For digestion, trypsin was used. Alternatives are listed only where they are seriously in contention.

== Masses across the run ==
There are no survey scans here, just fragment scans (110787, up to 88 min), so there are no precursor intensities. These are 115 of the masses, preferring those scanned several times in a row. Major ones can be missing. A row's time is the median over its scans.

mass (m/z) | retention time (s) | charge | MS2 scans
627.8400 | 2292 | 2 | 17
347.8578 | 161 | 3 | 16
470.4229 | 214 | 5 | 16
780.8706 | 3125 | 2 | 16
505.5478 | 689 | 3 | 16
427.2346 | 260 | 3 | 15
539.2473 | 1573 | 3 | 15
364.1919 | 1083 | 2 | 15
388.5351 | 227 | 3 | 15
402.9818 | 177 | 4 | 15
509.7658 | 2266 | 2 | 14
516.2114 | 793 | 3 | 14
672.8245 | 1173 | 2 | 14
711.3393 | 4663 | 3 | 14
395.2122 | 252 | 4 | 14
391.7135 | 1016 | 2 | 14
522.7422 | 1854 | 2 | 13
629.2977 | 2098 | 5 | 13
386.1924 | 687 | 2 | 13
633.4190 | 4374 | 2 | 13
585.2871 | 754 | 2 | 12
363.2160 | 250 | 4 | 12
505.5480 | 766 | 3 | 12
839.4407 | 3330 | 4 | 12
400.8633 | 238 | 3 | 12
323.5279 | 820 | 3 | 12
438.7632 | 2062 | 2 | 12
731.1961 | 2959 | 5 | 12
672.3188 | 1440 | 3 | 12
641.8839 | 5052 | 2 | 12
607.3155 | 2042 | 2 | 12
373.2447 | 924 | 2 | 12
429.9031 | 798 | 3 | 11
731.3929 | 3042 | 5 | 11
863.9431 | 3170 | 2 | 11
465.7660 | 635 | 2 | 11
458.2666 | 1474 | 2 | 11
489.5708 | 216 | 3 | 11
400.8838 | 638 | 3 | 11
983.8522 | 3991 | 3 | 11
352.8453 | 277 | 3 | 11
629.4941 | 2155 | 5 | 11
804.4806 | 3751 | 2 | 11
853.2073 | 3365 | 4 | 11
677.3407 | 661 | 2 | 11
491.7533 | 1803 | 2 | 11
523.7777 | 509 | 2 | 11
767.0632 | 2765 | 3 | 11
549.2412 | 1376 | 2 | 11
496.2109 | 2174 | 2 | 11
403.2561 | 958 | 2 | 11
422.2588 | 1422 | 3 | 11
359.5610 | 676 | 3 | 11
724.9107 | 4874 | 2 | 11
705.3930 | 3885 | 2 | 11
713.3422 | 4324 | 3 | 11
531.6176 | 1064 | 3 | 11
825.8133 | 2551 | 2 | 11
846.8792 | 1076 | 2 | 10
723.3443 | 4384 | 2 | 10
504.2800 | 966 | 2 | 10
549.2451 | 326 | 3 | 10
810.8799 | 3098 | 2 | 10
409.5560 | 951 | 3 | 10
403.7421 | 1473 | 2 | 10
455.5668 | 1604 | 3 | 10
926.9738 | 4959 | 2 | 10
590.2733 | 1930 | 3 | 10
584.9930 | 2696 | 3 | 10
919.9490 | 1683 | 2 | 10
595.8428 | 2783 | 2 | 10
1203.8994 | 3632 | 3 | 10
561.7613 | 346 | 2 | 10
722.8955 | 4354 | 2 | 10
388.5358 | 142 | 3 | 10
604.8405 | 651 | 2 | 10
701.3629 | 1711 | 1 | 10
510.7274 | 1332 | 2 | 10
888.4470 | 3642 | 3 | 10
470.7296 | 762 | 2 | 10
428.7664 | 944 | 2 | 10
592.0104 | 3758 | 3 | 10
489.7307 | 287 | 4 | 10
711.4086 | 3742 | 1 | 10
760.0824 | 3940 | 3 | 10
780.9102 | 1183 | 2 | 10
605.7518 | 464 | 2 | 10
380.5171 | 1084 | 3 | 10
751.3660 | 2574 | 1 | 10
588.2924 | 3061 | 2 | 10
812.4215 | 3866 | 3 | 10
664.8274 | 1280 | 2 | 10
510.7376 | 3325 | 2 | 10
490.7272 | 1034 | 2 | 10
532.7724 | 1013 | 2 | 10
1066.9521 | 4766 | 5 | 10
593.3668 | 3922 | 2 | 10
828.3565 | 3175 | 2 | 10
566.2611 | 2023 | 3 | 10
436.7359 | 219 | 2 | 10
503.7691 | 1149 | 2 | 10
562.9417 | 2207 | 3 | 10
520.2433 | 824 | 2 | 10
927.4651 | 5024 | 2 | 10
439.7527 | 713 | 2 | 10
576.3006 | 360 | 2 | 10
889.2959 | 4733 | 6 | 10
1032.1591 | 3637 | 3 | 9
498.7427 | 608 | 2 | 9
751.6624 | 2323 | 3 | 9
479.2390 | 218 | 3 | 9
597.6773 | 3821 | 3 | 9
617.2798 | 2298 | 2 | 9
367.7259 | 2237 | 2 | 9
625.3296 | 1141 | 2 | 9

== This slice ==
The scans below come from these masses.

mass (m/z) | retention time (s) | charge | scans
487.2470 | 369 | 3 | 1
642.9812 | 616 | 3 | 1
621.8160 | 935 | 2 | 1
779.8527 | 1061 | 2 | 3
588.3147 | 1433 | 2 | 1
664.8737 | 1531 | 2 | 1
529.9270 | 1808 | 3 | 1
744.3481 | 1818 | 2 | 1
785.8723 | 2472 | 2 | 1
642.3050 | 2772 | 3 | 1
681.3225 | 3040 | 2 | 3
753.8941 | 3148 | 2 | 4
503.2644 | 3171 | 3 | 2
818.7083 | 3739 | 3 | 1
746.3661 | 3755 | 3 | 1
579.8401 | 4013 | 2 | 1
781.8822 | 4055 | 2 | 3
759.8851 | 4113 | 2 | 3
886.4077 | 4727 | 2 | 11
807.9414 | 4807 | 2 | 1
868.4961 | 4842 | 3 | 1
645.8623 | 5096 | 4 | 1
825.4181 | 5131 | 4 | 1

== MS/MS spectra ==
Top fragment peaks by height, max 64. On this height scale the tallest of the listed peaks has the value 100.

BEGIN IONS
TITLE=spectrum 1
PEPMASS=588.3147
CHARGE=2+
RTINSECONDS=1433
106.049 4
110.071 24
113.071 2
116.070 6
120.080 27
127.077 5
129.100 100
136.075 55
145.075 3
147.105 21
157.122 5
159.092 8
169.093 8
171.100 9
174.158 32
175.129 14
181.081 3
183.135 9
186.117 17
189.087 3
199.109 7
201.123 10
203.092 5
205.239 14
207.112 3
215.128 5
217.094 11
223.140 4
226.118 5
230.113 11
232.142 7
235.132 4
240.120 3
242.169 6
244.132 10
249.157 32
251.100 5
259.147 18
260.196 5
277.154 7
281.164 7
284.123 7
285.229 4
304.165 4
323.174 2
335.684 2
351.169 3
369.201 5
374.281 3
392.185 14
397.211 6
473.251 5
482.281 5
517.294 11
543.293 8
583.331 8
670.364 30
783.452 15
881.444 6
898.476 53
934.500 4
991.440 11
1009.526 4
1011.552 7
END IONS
Proposed sequence: YLDLSTIHGR picked at isotope +1 (0.50); or YLDLSTLHGR picked at isotope +1 (0.50)
The sequence fits with Ile and with Leu.
Fragment ions (best match): 110.071 imm(H), 136.075 imm(Y), 232.142 y2, 249.157 a2, 259.147 b2-H2O, 277.154 b2, 335.684 y6(2+), 369.201 y3, 392.185 b3, 482.281 y4, 583.331 y5, 670.364 y6, 783.452 y7, 881.444 y8-NH3, 898.476 y8, 1011.552 y9

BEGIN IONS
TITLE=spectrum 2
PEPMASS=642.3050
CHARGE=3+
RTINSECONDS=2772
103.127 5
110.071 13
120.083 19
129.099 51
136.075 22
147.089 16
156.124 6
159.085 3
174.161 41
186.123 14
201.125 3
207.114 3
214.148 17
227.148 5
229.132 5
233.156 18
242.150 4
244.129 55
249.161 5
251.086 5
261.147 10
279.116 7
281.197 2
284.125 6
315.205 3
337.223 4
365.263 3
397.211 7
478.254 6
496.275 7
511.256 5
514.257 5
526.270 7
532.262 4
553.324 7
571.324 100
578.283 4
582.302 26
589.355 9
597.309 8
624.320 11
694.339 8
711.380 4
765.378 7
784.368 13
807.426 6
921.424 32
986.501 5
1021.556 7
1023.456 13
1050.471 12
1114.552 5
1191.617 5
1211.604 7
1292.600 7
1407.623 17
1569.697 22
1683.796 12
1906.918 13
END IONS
Proposed sequence: QILYDELEHSDFRPY (0.99)
Fragment ions: 110.071 imm(H), 120.083 imm(F), 136.075 imm(Y), 242.150 b2, 337.223 b3-H2O, 582.302 y4, 784.368 y6, 921.424 y7, 986.501 b8-H2O, 1050.471 y8, 1292.600 y10, 1407.623 y11, 1683.796 y13

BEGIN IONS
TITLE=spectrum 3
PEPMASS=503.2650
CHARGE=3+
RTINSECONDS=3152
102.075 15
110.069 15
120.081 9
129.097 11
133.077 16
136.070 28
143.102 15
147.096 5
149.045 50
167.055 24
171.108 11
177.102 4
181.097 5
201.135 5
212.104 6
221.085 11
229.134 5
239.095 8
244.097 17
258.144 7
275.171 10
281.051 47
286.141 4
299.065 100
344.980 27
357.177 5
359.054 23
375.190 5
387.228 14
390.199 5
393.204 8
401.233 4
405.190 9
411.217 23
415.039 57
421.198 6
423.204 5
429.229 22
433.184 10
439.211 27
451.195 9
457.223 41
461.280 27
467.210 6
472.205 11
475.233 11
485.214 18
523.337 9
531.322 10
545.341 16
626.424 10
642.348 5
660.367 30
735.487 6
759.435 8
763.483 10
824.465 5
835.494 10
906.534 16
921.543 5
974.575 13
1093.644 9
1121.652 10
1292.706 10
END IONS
Proposed sequence: DQIDIYVDSALVR picked at isotope +1 (0.90)
Fragment ions: 357.177 b3, 472.205 b4, 545.341 y5, 660.367 y6, 759.435 y7

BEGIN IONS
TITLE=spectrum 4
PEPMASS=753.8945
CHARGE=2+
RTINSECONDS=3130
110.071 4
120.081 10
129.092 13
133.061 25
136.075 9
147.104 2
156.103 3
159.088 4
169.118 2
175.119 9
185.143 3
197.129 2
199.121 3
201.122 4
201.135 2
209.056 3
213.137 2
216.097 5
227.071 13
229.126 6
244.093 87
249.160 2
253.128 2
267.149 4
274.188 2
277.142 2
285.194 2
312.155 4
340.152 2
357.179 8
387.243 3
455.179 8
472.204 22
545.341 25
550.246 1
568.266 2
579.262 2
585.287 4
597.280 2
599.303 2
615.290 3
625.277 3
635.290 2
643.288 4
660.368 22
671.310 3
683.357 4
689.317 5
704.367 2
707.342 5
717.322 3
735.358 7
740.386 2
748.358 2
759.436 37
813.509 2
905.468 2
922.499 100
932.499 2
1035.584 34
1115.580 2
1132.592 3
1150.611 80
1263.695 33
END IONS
Proposed sequence: DQIDIYVDSALVR (0.99)
Fragment ions: 136.075 imm(Y), 175.119 y1, 216.097 a2, 244.093 b2, 274.188 y2, 340.152 b3-NH3, 357.179 b3, 455.179 b4-NH3, 472.204 b4, 545.341 y5, 568.266 b5-NH3, 585.287 b5, 660.368 y6, 748.358 b6, 759.436 y7, 905.468 y8-NH3, 922.499 y8, 1035.584 y9, 1132.592 y10-H2O, 1150.611 y10, 1263.695 y11

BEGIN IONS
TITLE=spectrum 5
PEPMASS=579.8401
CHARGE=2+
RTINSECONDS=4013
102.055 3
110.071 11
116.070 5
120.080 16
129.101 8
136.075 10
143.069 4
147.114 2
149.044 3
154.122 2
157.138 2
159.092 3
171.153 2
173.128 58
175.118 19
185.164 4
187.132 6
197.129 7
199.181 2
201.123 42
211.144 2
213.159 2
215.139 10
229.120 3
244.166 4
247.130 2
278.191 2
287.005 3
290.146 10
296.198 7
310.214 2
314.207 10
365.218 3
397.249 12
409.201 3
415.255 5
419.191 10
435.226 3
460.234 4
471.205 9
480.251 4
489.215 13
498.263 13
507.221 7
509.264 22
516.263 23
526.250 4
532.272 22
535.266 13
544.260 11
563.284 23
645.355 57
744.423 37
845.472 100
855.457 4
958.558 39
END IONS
Proposed sequence: SLITVLLEDR (0.99)
Fragment ions: 102.055 imm(E), 173.128 a2, 175.118 y1, 185.164 VL-CO internal, 197.129 IT-H2O internal, 201.123 b2, 213.159 VL internal, 215.139 IT internal, 290.146 y2, 296.198 b3-H2O, 314.207 b3, 415.255 b4, 419.191 y3, 532.272 y4, 645.355 y5, 744.423 y6, 845.472 y7, 958.558 y8

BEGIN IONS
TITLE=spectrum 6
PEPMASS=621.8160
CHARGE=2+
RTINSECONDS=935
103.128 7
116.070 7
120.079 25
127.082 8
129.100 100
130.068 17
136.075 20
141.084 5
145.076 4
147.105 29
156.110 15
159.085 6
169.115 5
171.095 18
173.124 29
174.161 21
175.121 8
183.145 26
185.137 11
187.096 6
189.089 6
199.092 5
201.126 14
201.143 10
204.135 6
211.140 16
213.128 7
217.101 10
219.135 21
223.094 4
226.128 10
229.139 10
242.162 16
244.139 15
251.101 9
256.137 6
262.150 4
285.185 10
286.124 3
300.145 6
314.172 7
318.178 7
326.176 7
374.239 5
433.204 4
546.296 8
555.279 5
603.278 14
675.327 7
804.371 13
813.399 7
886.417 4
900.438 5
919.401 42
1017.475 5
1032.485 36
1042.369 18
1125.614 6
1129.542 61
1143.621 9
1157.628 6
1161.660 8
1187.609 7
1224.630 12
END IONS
Proposed sequence: IPLDEEGDNIK (0.99)
Fragment ions: 211.140 b2, 374.239 y3, 546.296 y5, 675.327 y6, 804.371 y7, 919.401 y8, 1032.485 y9, 1129.542 y10

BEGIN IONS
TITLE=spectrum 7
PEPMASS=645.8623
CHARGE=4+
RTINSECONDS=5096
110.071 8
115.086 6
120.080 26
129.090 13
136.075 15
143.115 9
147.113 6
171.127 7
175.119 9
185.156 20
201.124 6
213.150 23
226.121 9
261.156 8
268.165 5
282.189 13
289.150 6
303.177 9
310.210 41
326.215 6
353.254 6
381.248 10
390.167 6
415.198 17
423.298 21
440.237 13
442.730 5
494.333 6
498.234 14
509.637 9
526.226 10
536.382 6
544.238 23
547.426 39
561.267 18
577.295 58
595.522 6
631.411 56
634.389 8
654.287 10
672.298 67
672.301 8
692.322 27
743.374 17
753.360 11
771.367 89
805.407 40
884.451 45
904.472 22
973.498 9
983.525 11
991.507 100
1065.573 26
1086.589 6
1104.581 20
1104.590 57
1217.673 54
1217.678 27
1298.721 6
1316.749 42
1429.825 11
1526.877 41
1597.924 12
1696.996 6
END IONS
Proposed sequence: PGPYEQVIVAPLVLLSVLDHHQR (0.99)
Fragment ions: 110.071 imm(H), 136.075 imm(Y), 175.119 y1, 201.124 LS internal, 268.165 VAP internal, 289.150 y4(2+), 303.177 y2, 310.210 PLV internal, 381.248 IVAP internal, 390.167 PYE internal, 415.198 b4, 423.298 PLVL internal, 440.237 y3, 509.637 y13(3+), 526.226 b5-H2O, 536.382 PLVLL internal, 544.238 b5, 577.295 y4, 654.287 b6-H2O, 672.298 b6, 692.322 y5, 743.374 a7, 753.360 b7-H2O, 771.367 b7, 805.407 y6, 884.451 b8, 904.472 y7, 973.498 y8-H2O, 983.525 b9, 991.507 y8, 1086.589 y9-H2O, 1104.590 y9, 1217.673 y10, 1298.721 y11-H2O, 1316.749 y11, 1429.825 y12, 1526.877 y13, 1597.924 y14, 1696.996 y15

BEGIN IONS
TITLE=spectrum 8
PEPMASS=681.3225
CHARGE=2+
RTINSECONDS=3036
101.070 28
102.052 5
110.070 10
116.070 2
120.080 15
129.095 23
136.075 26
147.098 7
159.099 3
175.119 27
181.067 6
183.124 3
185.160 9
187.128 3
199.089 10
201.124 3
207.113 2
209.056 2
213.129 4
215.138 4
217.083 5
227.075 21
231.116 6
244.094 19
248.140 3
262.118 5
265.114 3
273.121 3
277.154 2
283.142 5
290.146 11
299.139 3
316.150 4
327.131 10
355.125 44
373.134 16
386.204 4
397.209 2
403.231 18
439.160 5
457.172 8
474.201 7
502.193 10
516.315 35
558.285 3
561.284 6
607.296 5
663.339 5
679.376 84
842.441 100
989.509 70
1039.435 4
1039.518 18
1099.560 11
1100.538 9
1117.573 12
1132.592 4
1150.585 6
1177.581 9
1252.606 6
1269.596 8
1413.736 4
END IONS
Proposed sequence: EDQFYYLLDR (0.99)
Fragment ions: 101.070 imm(Q), 120.080 imm(F), 136.075 imm(Y), 175.119 y1, 217.083 a2, 244.094 DQ internal, 273.121 y2-NH3, 277.154 YL internal, 290.146 y2, 355.125 b3-H2O, 373.134 b3, 386.204 y3-NH3, 403.231 y3, 474.201 FYY internal, 502.193 b4-H2O, 516.315 y4, 679.376 y5, 842.441 y6, 989.509 y7, 1099.560 y8-H2O, 1100.538 y8-NH3, 1117.573 y8

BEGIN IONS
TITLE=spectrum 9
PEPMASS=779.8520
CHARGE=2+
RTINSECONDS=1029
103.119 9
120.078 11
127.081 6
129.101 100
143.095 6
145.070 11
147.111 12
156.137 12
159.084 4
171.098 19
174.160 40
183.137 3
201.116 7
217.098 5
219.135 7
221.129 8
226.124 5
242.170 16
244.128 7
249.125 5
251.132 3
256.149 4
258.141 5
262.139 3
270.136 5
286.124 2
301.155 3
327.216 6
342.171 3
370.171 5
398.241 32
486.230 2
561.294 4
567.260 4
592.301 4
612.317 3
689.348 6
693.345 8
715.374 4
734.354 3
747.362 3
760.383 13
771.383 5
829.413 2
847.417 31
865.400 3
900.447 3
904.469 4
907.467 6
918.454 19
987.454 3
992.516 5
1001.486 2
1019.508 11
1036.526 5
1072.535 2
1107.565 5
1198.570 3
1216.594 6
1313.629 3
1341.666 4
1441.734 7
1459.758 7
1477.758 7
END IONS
Proposed sequence: unidentified

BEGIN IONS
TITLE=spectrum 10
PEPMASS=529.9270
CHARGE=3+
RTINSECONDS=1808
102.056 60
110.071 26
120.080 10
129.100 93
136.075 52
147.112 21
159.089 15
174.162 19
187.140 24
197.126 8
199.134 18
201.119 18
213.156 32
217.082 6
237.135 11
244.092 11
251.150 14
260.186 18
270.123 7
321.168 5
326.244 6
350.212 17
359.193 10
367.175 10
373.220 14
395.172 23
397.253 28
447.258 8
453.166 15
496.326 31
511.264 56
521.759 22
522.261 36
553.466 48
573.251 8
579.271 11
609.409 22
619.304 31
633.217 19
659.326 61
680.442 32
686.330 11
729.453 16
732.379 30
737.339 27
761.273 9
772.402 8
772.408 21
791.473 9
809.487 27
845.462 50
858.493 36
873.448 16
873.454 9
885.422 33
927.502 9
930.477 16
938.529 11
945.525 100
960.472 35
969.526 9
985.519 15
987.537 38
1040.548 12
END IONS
Proposed sequence: QDENYEEAIVHLK (0.99)
Fragment ions: 102.056 imm(E), 110.071 imm(H), 136.075 imm(Y), 147.112 y1, 199.134 y3(2+), 244.092 b2, 397.253 y3, 496.326 y4, 609.409 y5, 633.217 b5-NH3, 680.442 y6, 761.273 b6-H2O, 791.473 y7-H2O, 809.487 y7, 938.529 y8

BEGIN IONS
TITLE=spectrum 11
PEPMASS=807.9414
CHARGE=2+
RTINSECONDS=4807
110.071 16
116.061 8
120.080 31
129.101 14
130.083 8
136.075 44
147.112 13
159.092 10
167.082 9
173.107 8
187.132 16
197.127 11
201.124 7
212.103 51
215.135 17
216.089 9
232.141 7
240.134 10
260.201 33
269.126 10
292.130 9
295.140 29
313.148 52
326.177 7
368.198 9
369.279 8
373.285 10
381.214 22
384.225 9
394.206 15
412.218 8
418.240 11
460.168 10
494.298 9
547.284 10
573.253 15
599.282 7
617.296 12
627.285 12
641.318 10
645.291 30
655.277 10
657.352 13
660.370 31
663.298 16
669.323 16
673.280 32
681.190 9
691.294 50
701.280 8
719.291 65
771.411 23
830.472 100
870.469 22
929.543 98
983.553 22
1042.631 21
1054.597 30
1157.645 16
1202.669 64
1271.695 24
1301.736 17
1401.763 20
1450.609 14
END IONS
Proposed sequence: LTENDIVGILESVGR (0.99)
Fragment ions: 197.127 b2-H2O, 232.141 y2, 418.240 y4, 460.168 TEND internal, 547.284 y5, 573.253 b5, 660.370 y6, 830.472 y8, 929.543 y9, 1042.631 y10, 1157.645 y11, 1271.695 y12

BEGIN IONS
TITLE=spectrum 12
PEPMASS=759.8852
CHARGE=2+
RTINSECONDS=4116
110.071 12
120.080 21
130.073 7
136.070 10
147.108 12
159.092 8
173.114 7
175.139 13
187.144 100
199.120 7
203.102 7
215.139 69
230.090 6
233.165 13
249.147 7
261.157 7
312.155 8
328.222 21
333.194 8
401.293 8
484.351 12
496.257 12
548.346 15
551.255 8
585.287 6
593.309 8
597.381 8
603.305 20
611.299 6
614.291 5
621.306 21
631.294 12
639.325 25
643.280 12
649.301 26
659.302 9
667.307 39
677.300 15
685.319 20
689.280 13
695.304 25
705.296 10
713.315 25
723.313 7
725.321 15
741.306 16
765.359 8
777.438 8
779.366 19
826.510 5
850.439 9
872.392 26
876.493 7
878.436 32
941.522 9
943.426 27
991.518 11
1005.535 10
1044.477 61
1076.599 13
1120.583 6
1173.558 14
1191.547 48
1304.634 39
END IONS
Proposed sequence: TILFTAFNDYWK (0.99)
Fragment ions: 120.080 imm(F), 159.092 imm(W), 187.144 a2, 215.139 b2, 233.165 LF-CO internal, 261.157 LF internal, 328.222 b3, 333.194 y2, 496.257 y3, 725.321 y5, 872.392 y6, 943.426 y7, 1044.477 y8, 1191.547 y9, 1304.634 y10

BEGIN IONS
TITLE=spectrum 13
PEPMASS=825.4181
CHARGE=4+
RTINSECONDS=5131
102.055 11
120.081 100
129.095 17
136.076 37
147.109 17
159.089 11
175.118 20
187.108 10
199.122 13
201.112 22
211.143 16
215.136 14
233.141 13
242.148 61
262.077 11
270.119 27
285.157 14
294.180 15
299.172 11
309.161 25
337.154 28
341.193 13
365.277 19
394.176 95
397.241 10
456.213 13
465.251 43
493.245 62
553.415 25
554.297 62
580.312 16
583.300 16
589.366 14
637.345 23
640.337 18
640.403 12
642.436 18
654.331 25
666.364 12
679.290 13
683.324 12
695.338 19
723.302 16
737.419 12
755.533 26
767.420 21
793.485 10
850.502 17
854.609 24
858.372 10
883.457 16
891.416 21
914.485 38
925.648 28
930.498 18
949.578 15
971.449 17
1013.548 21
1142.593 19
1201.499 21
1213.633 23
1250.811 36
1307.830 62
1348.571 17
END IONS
Proposed sequence: FGDPETQTVLPLLTEDTDLAEVFLAAAEHR (0.90)
Fragment ions: 102.055 imm(E), 120.081 imm(F), 175.118 y1, 583.300 y5, 654.331 y6, 767.420 y7, 858.372 b8-H2O, 914.485 y8, 1013.548 y9, 1142.593 y10, 1213.633 y11

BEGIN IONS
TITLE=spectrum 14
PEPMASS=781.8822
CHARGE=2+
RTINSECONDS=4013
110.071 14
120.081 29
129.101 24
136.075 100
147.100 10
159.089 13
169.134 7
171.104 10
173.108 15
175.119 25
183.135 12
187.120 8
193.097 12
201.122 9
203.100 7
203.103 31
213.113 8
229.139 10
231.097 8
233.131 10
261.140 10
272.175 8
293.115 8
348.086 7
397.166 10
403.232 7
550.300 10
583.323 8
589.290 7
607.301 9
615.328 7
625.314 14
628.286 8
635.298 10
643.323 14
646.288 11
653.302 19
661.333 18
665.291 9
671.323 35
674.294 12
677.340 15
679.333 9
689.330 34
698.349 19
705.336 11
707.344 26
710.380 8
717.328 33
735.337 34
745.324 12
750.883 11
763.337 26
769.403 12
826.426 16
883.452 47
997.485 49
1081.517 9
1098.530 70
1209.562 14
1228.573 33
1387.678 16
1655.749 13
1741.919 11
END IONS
Proposed sequence: not identified

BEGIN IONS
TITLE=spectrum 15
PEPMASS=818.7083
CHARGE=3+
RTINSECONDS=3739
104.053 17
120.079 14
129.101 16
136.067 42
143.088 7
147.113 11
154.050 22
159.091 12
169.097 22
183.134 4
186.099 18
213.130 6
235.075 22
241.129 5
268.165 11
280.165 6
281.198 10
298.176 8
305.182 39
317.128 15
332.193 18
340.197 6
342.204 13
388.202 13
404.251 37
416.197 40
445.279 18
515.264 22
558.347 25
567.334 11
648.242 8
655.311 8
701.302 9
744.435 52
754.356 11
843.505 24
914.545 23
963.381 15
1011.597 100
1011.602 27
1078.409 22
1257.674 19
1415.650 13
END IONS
Proposed sequence: SM[Oxidation]PSDNSGGYNADMPAVWLLNAK (0.85)
Fragment ions: 104.053 imm(M), 129.101 y1-H2O, 147.113 y1, 159.091 imm(W), 235.075 b2, 268.165 PAV internal, 332.193 y3, 445.279 y4, 648.242 b6, 744.435 y6, 843.505 y7, 914.545 y8, 1011.597 y9, 1257.674 y11

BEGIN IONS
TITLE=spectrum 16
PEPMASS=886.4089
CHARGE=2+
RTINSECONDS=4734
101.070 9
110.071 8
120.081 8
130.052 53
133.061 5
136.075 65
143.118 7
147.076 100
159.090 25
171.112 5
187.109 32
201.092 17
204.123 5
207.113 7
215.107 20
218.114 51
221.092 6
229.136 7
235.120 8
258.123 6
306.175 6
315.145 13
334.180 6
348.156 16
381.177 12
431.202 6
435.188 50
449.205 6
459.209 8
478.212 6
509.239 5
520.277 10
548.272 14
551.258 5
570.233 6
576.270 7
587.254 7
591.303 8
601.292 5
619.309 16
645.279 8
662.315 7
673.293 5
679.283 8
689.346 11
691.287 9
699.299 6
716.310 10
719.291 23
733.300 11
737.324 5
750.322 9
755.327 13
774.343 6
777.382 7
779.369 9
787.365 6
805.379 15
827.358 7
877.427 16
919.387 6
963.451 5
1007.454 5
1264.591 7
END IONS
Proposed sequence: DVYGIAWASNWQYAQ (0.99)
Fragment ions: 101.070 imm(Q), 130.052 y1-NH3, 136.075 imm(Y), 143.118 GI-CO internal, 147.076 y1, 159.090 imm(W), 171.112 GI internal, 187.109 a2, 218.114 y2, 221.092 YG internal, 258.123 AW internal, 315.145 WQ internal, 381.177 y3, 435.188 b4, 478.212 WQY internal, 509.239 y4, 520.277 a5, 548.272 b5, 601.292 b6-H2O, 619.309 b6, 963.451 b9

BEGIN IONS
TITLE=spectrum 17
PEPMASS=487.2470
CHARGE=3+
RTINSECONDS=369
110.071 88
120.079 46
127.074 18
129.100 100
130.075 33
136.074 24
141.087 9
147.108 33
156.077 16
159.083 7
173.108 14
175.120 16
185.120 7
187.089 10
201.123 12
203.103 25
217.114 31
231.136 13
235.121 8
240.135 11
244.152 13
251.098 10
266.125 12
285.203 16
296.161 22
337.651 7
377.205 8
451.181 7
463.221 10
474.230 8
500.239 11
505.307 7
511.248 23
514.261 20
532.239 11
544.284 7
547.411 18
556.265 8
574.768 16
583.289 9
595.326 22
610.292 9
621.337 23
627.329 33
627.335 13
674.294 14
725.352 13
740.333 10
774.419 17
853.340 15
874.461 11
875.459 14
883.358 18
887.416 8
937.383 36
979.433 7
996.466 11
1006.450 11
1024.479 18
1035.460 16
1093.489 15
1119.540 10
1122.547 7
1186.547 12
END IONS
Proposed sequence: EKGGDPTFIHTEK picked at isotope +1 (0.85)
Fragment ions: 110.071 imm(H), 120.079 imm(F), 240.135 b2-H2O, 377.205 y3, 514.261 y4, 544.284 y9(2+), 583.289 b11-H2O(2+), 627.335 y5, 774.419 y6, 875.459 y7

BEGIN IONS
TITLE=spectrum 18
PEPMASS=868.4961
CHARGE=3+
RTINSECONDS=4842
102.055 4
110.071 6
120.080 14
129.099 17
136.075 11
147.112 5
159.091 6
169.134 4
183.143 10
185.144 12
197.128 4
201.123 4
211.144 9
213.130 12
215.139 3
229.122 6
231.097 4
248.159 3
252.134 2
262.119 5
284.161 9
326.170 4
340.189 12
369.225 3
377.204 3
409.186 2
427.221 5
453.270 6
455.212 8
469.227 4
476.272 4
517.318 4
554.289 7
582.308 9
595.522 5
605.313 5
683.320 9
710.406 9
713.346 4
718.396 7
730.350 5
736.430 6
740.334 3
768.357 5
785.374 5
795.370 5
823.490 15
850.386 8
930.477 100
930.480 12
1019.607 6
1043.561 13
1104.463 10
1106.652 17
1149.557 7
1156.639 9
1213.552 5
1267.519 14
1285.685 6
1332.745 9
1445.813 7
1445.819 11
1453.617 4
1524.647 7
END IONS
Proposed sequence: IKPIEEIPVSPLELIPDIEVETK picked at isotope +2 (0.99)
Fragment ions: 102.055 imm(E), 147.112 y1, 248.159 y2, 284.161 PVS internal, 326.170 IPD internal, 340.189 PIE internal, 377.204 y3, 427.221 SPLE internal, 453.270 PLEL internal, 455.212 PDIE internal, 469.227 PIEE internal, 476.272 y4, 582.308 PIEEI internal, 605.313 y5, 683.320 PDIEVE internal, 710.406 b6, 718.396 y6, 823.490 b7, 930.477 y8, 1019.607 b9, 1043.561 y9, 1106.652 b10, 1156.639 y10, 1285.685 y11, 1445.819 b13

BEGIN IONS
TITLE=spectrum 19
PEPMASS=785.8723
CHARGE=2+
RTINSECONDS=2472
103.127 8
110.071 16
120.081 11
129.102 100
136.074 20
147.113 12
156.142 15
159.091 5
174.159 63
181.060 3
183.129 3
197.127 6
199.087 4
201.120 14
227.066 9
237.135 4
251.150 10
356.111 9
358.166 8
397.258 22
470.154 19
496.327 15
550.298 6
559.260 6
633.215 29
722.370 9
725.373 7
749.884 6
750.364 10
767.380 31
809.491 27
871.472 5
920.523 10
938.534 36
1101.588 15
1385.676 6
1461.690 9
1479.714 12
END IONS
Against scan 10, this peptide measures about 17.03 Da lighter. Recurring here: scan 10's y1, y3, y4, y7 and y8. Shifted by that mass: scan 10's b2 to 227.066.
Proposed sequence: [Gln->pyro-Glu]-QDENYEEAIVHLK (0.99)
Fragment ions: 110.071 imm(H), 129.102 y1-H2O, 136.074 imm(Y), 147.113 y1, 227.066 b2, 356.111 b3, 397.258 y3, 470.154 b4, 496.327 y4, 633.215 b5, 809.491 y7, 920.523 y8-H2O, 938.534 y8, 1101.588 y9

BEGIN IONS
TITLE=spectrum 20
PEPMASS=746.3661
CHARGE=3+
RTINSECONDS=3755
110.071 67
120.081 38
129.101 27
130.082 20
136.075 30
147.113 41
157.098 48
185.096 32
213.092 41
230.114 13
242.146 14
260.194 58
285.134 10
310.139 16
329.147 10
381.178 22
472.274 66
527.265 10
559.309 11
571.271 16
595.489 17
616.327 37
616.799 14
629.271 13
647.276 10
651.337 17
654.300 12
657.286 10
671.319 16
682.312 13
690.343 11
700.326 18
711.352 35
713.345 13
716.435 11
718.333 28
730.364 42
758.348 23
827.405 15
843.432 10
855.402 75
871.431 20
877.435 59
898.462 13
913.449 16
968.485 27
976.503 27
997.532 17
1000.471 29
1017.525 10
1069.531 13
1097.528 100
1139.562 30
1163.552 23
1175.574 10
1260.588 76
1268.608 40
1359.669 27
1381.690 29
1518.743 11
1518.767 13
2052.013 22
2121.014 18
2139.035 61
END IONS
Proposed sequence: TLAFWLMDAAMYTDMTILK picked at isotope +2 (0.30)
Fragment ions: 120.081 imm(F), 129.101 y1-H2O, 136.075 imm(Y), 147.113 y1, 260.194 y2, 1097.528 y9-H2O

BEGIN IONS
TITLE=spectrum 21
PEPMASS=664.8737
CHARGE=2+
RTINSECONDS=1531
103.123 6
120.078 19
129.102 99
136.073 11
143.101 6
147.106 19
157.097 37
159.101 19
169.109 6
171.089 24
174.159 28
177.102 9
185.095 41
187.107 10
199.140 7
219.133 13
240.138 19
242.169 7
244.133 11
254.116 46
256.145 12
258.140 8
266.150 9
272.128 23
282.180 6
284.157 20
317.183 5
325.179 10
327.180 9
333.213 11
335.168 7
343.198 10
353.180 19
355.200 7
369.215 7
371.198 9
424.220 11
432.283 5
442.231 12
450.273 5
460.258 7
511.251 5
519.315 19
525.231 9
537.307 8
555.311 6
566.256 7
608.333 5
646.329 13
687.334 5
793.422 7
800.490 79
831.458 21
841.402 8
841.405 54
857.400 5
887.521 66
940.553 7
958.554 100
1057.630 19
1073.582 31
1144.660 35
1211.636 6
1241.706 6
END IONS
Proposed sequence: SPSVASPAISVSVK (0.99)
Fragment ions: 129.102 y1-H2O, 157.097 a2, 185.095 b2, 187.107 SV internal, 244.133 a3, 254.116 b3-H2O, 272.128 b3, 282.180 PAI internal, 333.213 y3, 343.198 a4, 353.180 b4-H2O, 355.200 PSVA internal, 369.215 SPAI internal, 371.198 b4, 424.220 b5-H2O, 432.283 y4, 442.231 b5, 511.251 b6-H2O, 519.315 y5, 800.490 y8, 887.521 y9, 940.553 y10-H2O, 958.554 y10, 1057.630 y11, 1144.660 y12, 1241.706 y13

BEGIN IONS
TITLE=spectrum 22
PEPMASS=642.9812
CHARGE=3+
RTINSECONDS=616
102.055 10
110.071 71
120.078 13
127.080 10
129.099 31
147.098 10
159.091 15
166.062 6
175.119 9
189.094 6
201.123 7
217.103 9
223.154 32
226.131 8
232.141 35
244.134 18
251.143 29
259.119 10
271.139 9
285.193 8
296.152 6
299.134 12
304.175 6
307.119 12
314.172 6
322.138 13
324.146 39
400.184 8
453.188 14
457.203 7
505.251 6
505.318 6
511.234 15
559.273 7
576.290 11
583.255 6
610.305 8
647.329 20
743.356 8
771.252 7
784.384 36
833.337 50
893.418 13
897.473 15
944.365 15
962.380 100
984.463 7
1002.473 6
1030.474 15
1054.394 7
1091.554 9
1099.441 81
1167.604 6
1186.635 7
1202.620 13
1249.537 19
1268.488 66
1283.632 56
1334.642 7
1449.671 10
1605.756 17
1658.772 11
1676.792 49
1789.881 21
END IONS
Proposed sequence: HLAGVDDQGHLHAAGWSR (0.99)
Fragment ions: 110.071 imm(H), 159.091 imm(W), 175.119 y1, 223.154 a2, 304.175 b3-H2O, 505.251 y4, 576.290 y5, 610.305 y11(2+), 647.329 y6, 784.384 y7, 893.418 b9, 897.473 y8, 1002.473 a10, 1030.474 b10, 1091.554 y10, 1334.642 y12, 1449.671 y13, 1605.756 y15, 1658.772 y16-H2O, 1676.792 y16, 1789.881 y17

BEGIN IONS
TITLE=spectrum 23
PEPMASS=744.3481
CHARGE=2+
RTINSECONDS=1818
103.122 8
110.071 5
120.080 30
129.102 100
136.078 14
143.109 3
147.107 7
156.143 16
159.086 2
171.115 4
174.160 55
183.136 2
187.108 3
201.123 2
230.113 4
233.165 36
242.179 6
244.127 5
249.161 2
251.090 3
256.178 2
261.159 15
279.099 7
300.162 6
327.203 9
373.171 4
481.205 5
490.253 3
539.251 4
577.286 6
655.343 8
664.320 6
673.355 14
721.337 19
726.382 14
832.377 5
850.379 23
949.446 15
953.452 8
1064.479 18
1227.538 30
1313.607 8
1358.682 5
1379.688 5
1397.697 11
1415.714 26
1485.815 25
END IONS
Proposed sequence: FLYDVEGSSVEDK (0.99)
Fragment ions: 120.080 imm(F), 129.102 y1-H2O, 136.078 imm(Y), 233.165 a2, 244.127 y2-H2O, 261.159 b2, 373.171 y3-H2O, 490.253 y4, 539.251 b4, 577.286 y5, 664.320 y6, 721.337 y7, 832.377 y8-H2O, 850.379 y8, 949.446 y9, 1064.479 y10, 1227.538 y11

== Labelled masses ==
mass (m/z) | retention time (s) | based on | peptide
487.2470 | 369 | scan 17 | EKGGDPTFIHTEK picked at isotope +1
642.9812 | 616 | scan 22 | HLAGVDDQGHLHAAGWSR
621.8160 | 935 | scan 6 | IPLDEEGDNIK
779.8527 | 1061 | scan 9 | unlabelled
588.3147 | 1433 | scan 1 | YLDLSTIHGR picked at isotope +1 (I or L uncertain)
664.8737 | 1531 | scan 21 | SPSVASPAISVSVK
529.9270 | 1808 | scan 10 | QDENYEEAIVHLK
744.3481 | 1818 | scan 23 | FLYDVEGSSVEDK
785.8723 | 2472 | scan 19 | [Gln->pyro-Glu]-QDENYEEAIVHLK
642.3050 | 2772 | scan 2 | QILYDELEHSDFRPY
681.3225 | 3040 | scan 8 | EDQFYYLLDR
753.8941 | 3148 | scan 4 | DQIDIYVDSALVR
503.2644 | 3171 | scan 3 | DQIDIYVDSALVR picked at isotope +1
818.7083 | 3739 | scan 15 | SM[Oxidation]PSDNSGGYNADMPAVWLLNAK
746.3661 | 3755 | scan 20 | TLAFWLMDAAMYTDMTILK picked at isotope +2 (only a guess)
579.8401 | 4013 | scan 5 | SLITVLLEDR
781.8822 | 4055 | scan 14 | unlabelled
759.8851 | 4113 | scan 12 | TILFTAFNDYWK
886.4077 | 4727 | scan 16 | DVYGIAWASNWQYAQ
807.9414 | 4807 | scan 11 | LTENDIVGILESVGR
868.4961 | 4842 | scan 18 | IKPIEEIPVSPLELIPDIEVETK picked at isotope +2
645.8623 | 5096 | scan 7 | PGPYEQVIVAPLVLLSVLDHHQR
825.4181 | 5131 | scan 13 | FGDPETQTVLPLLTEDTDLAEVFLAAAEHR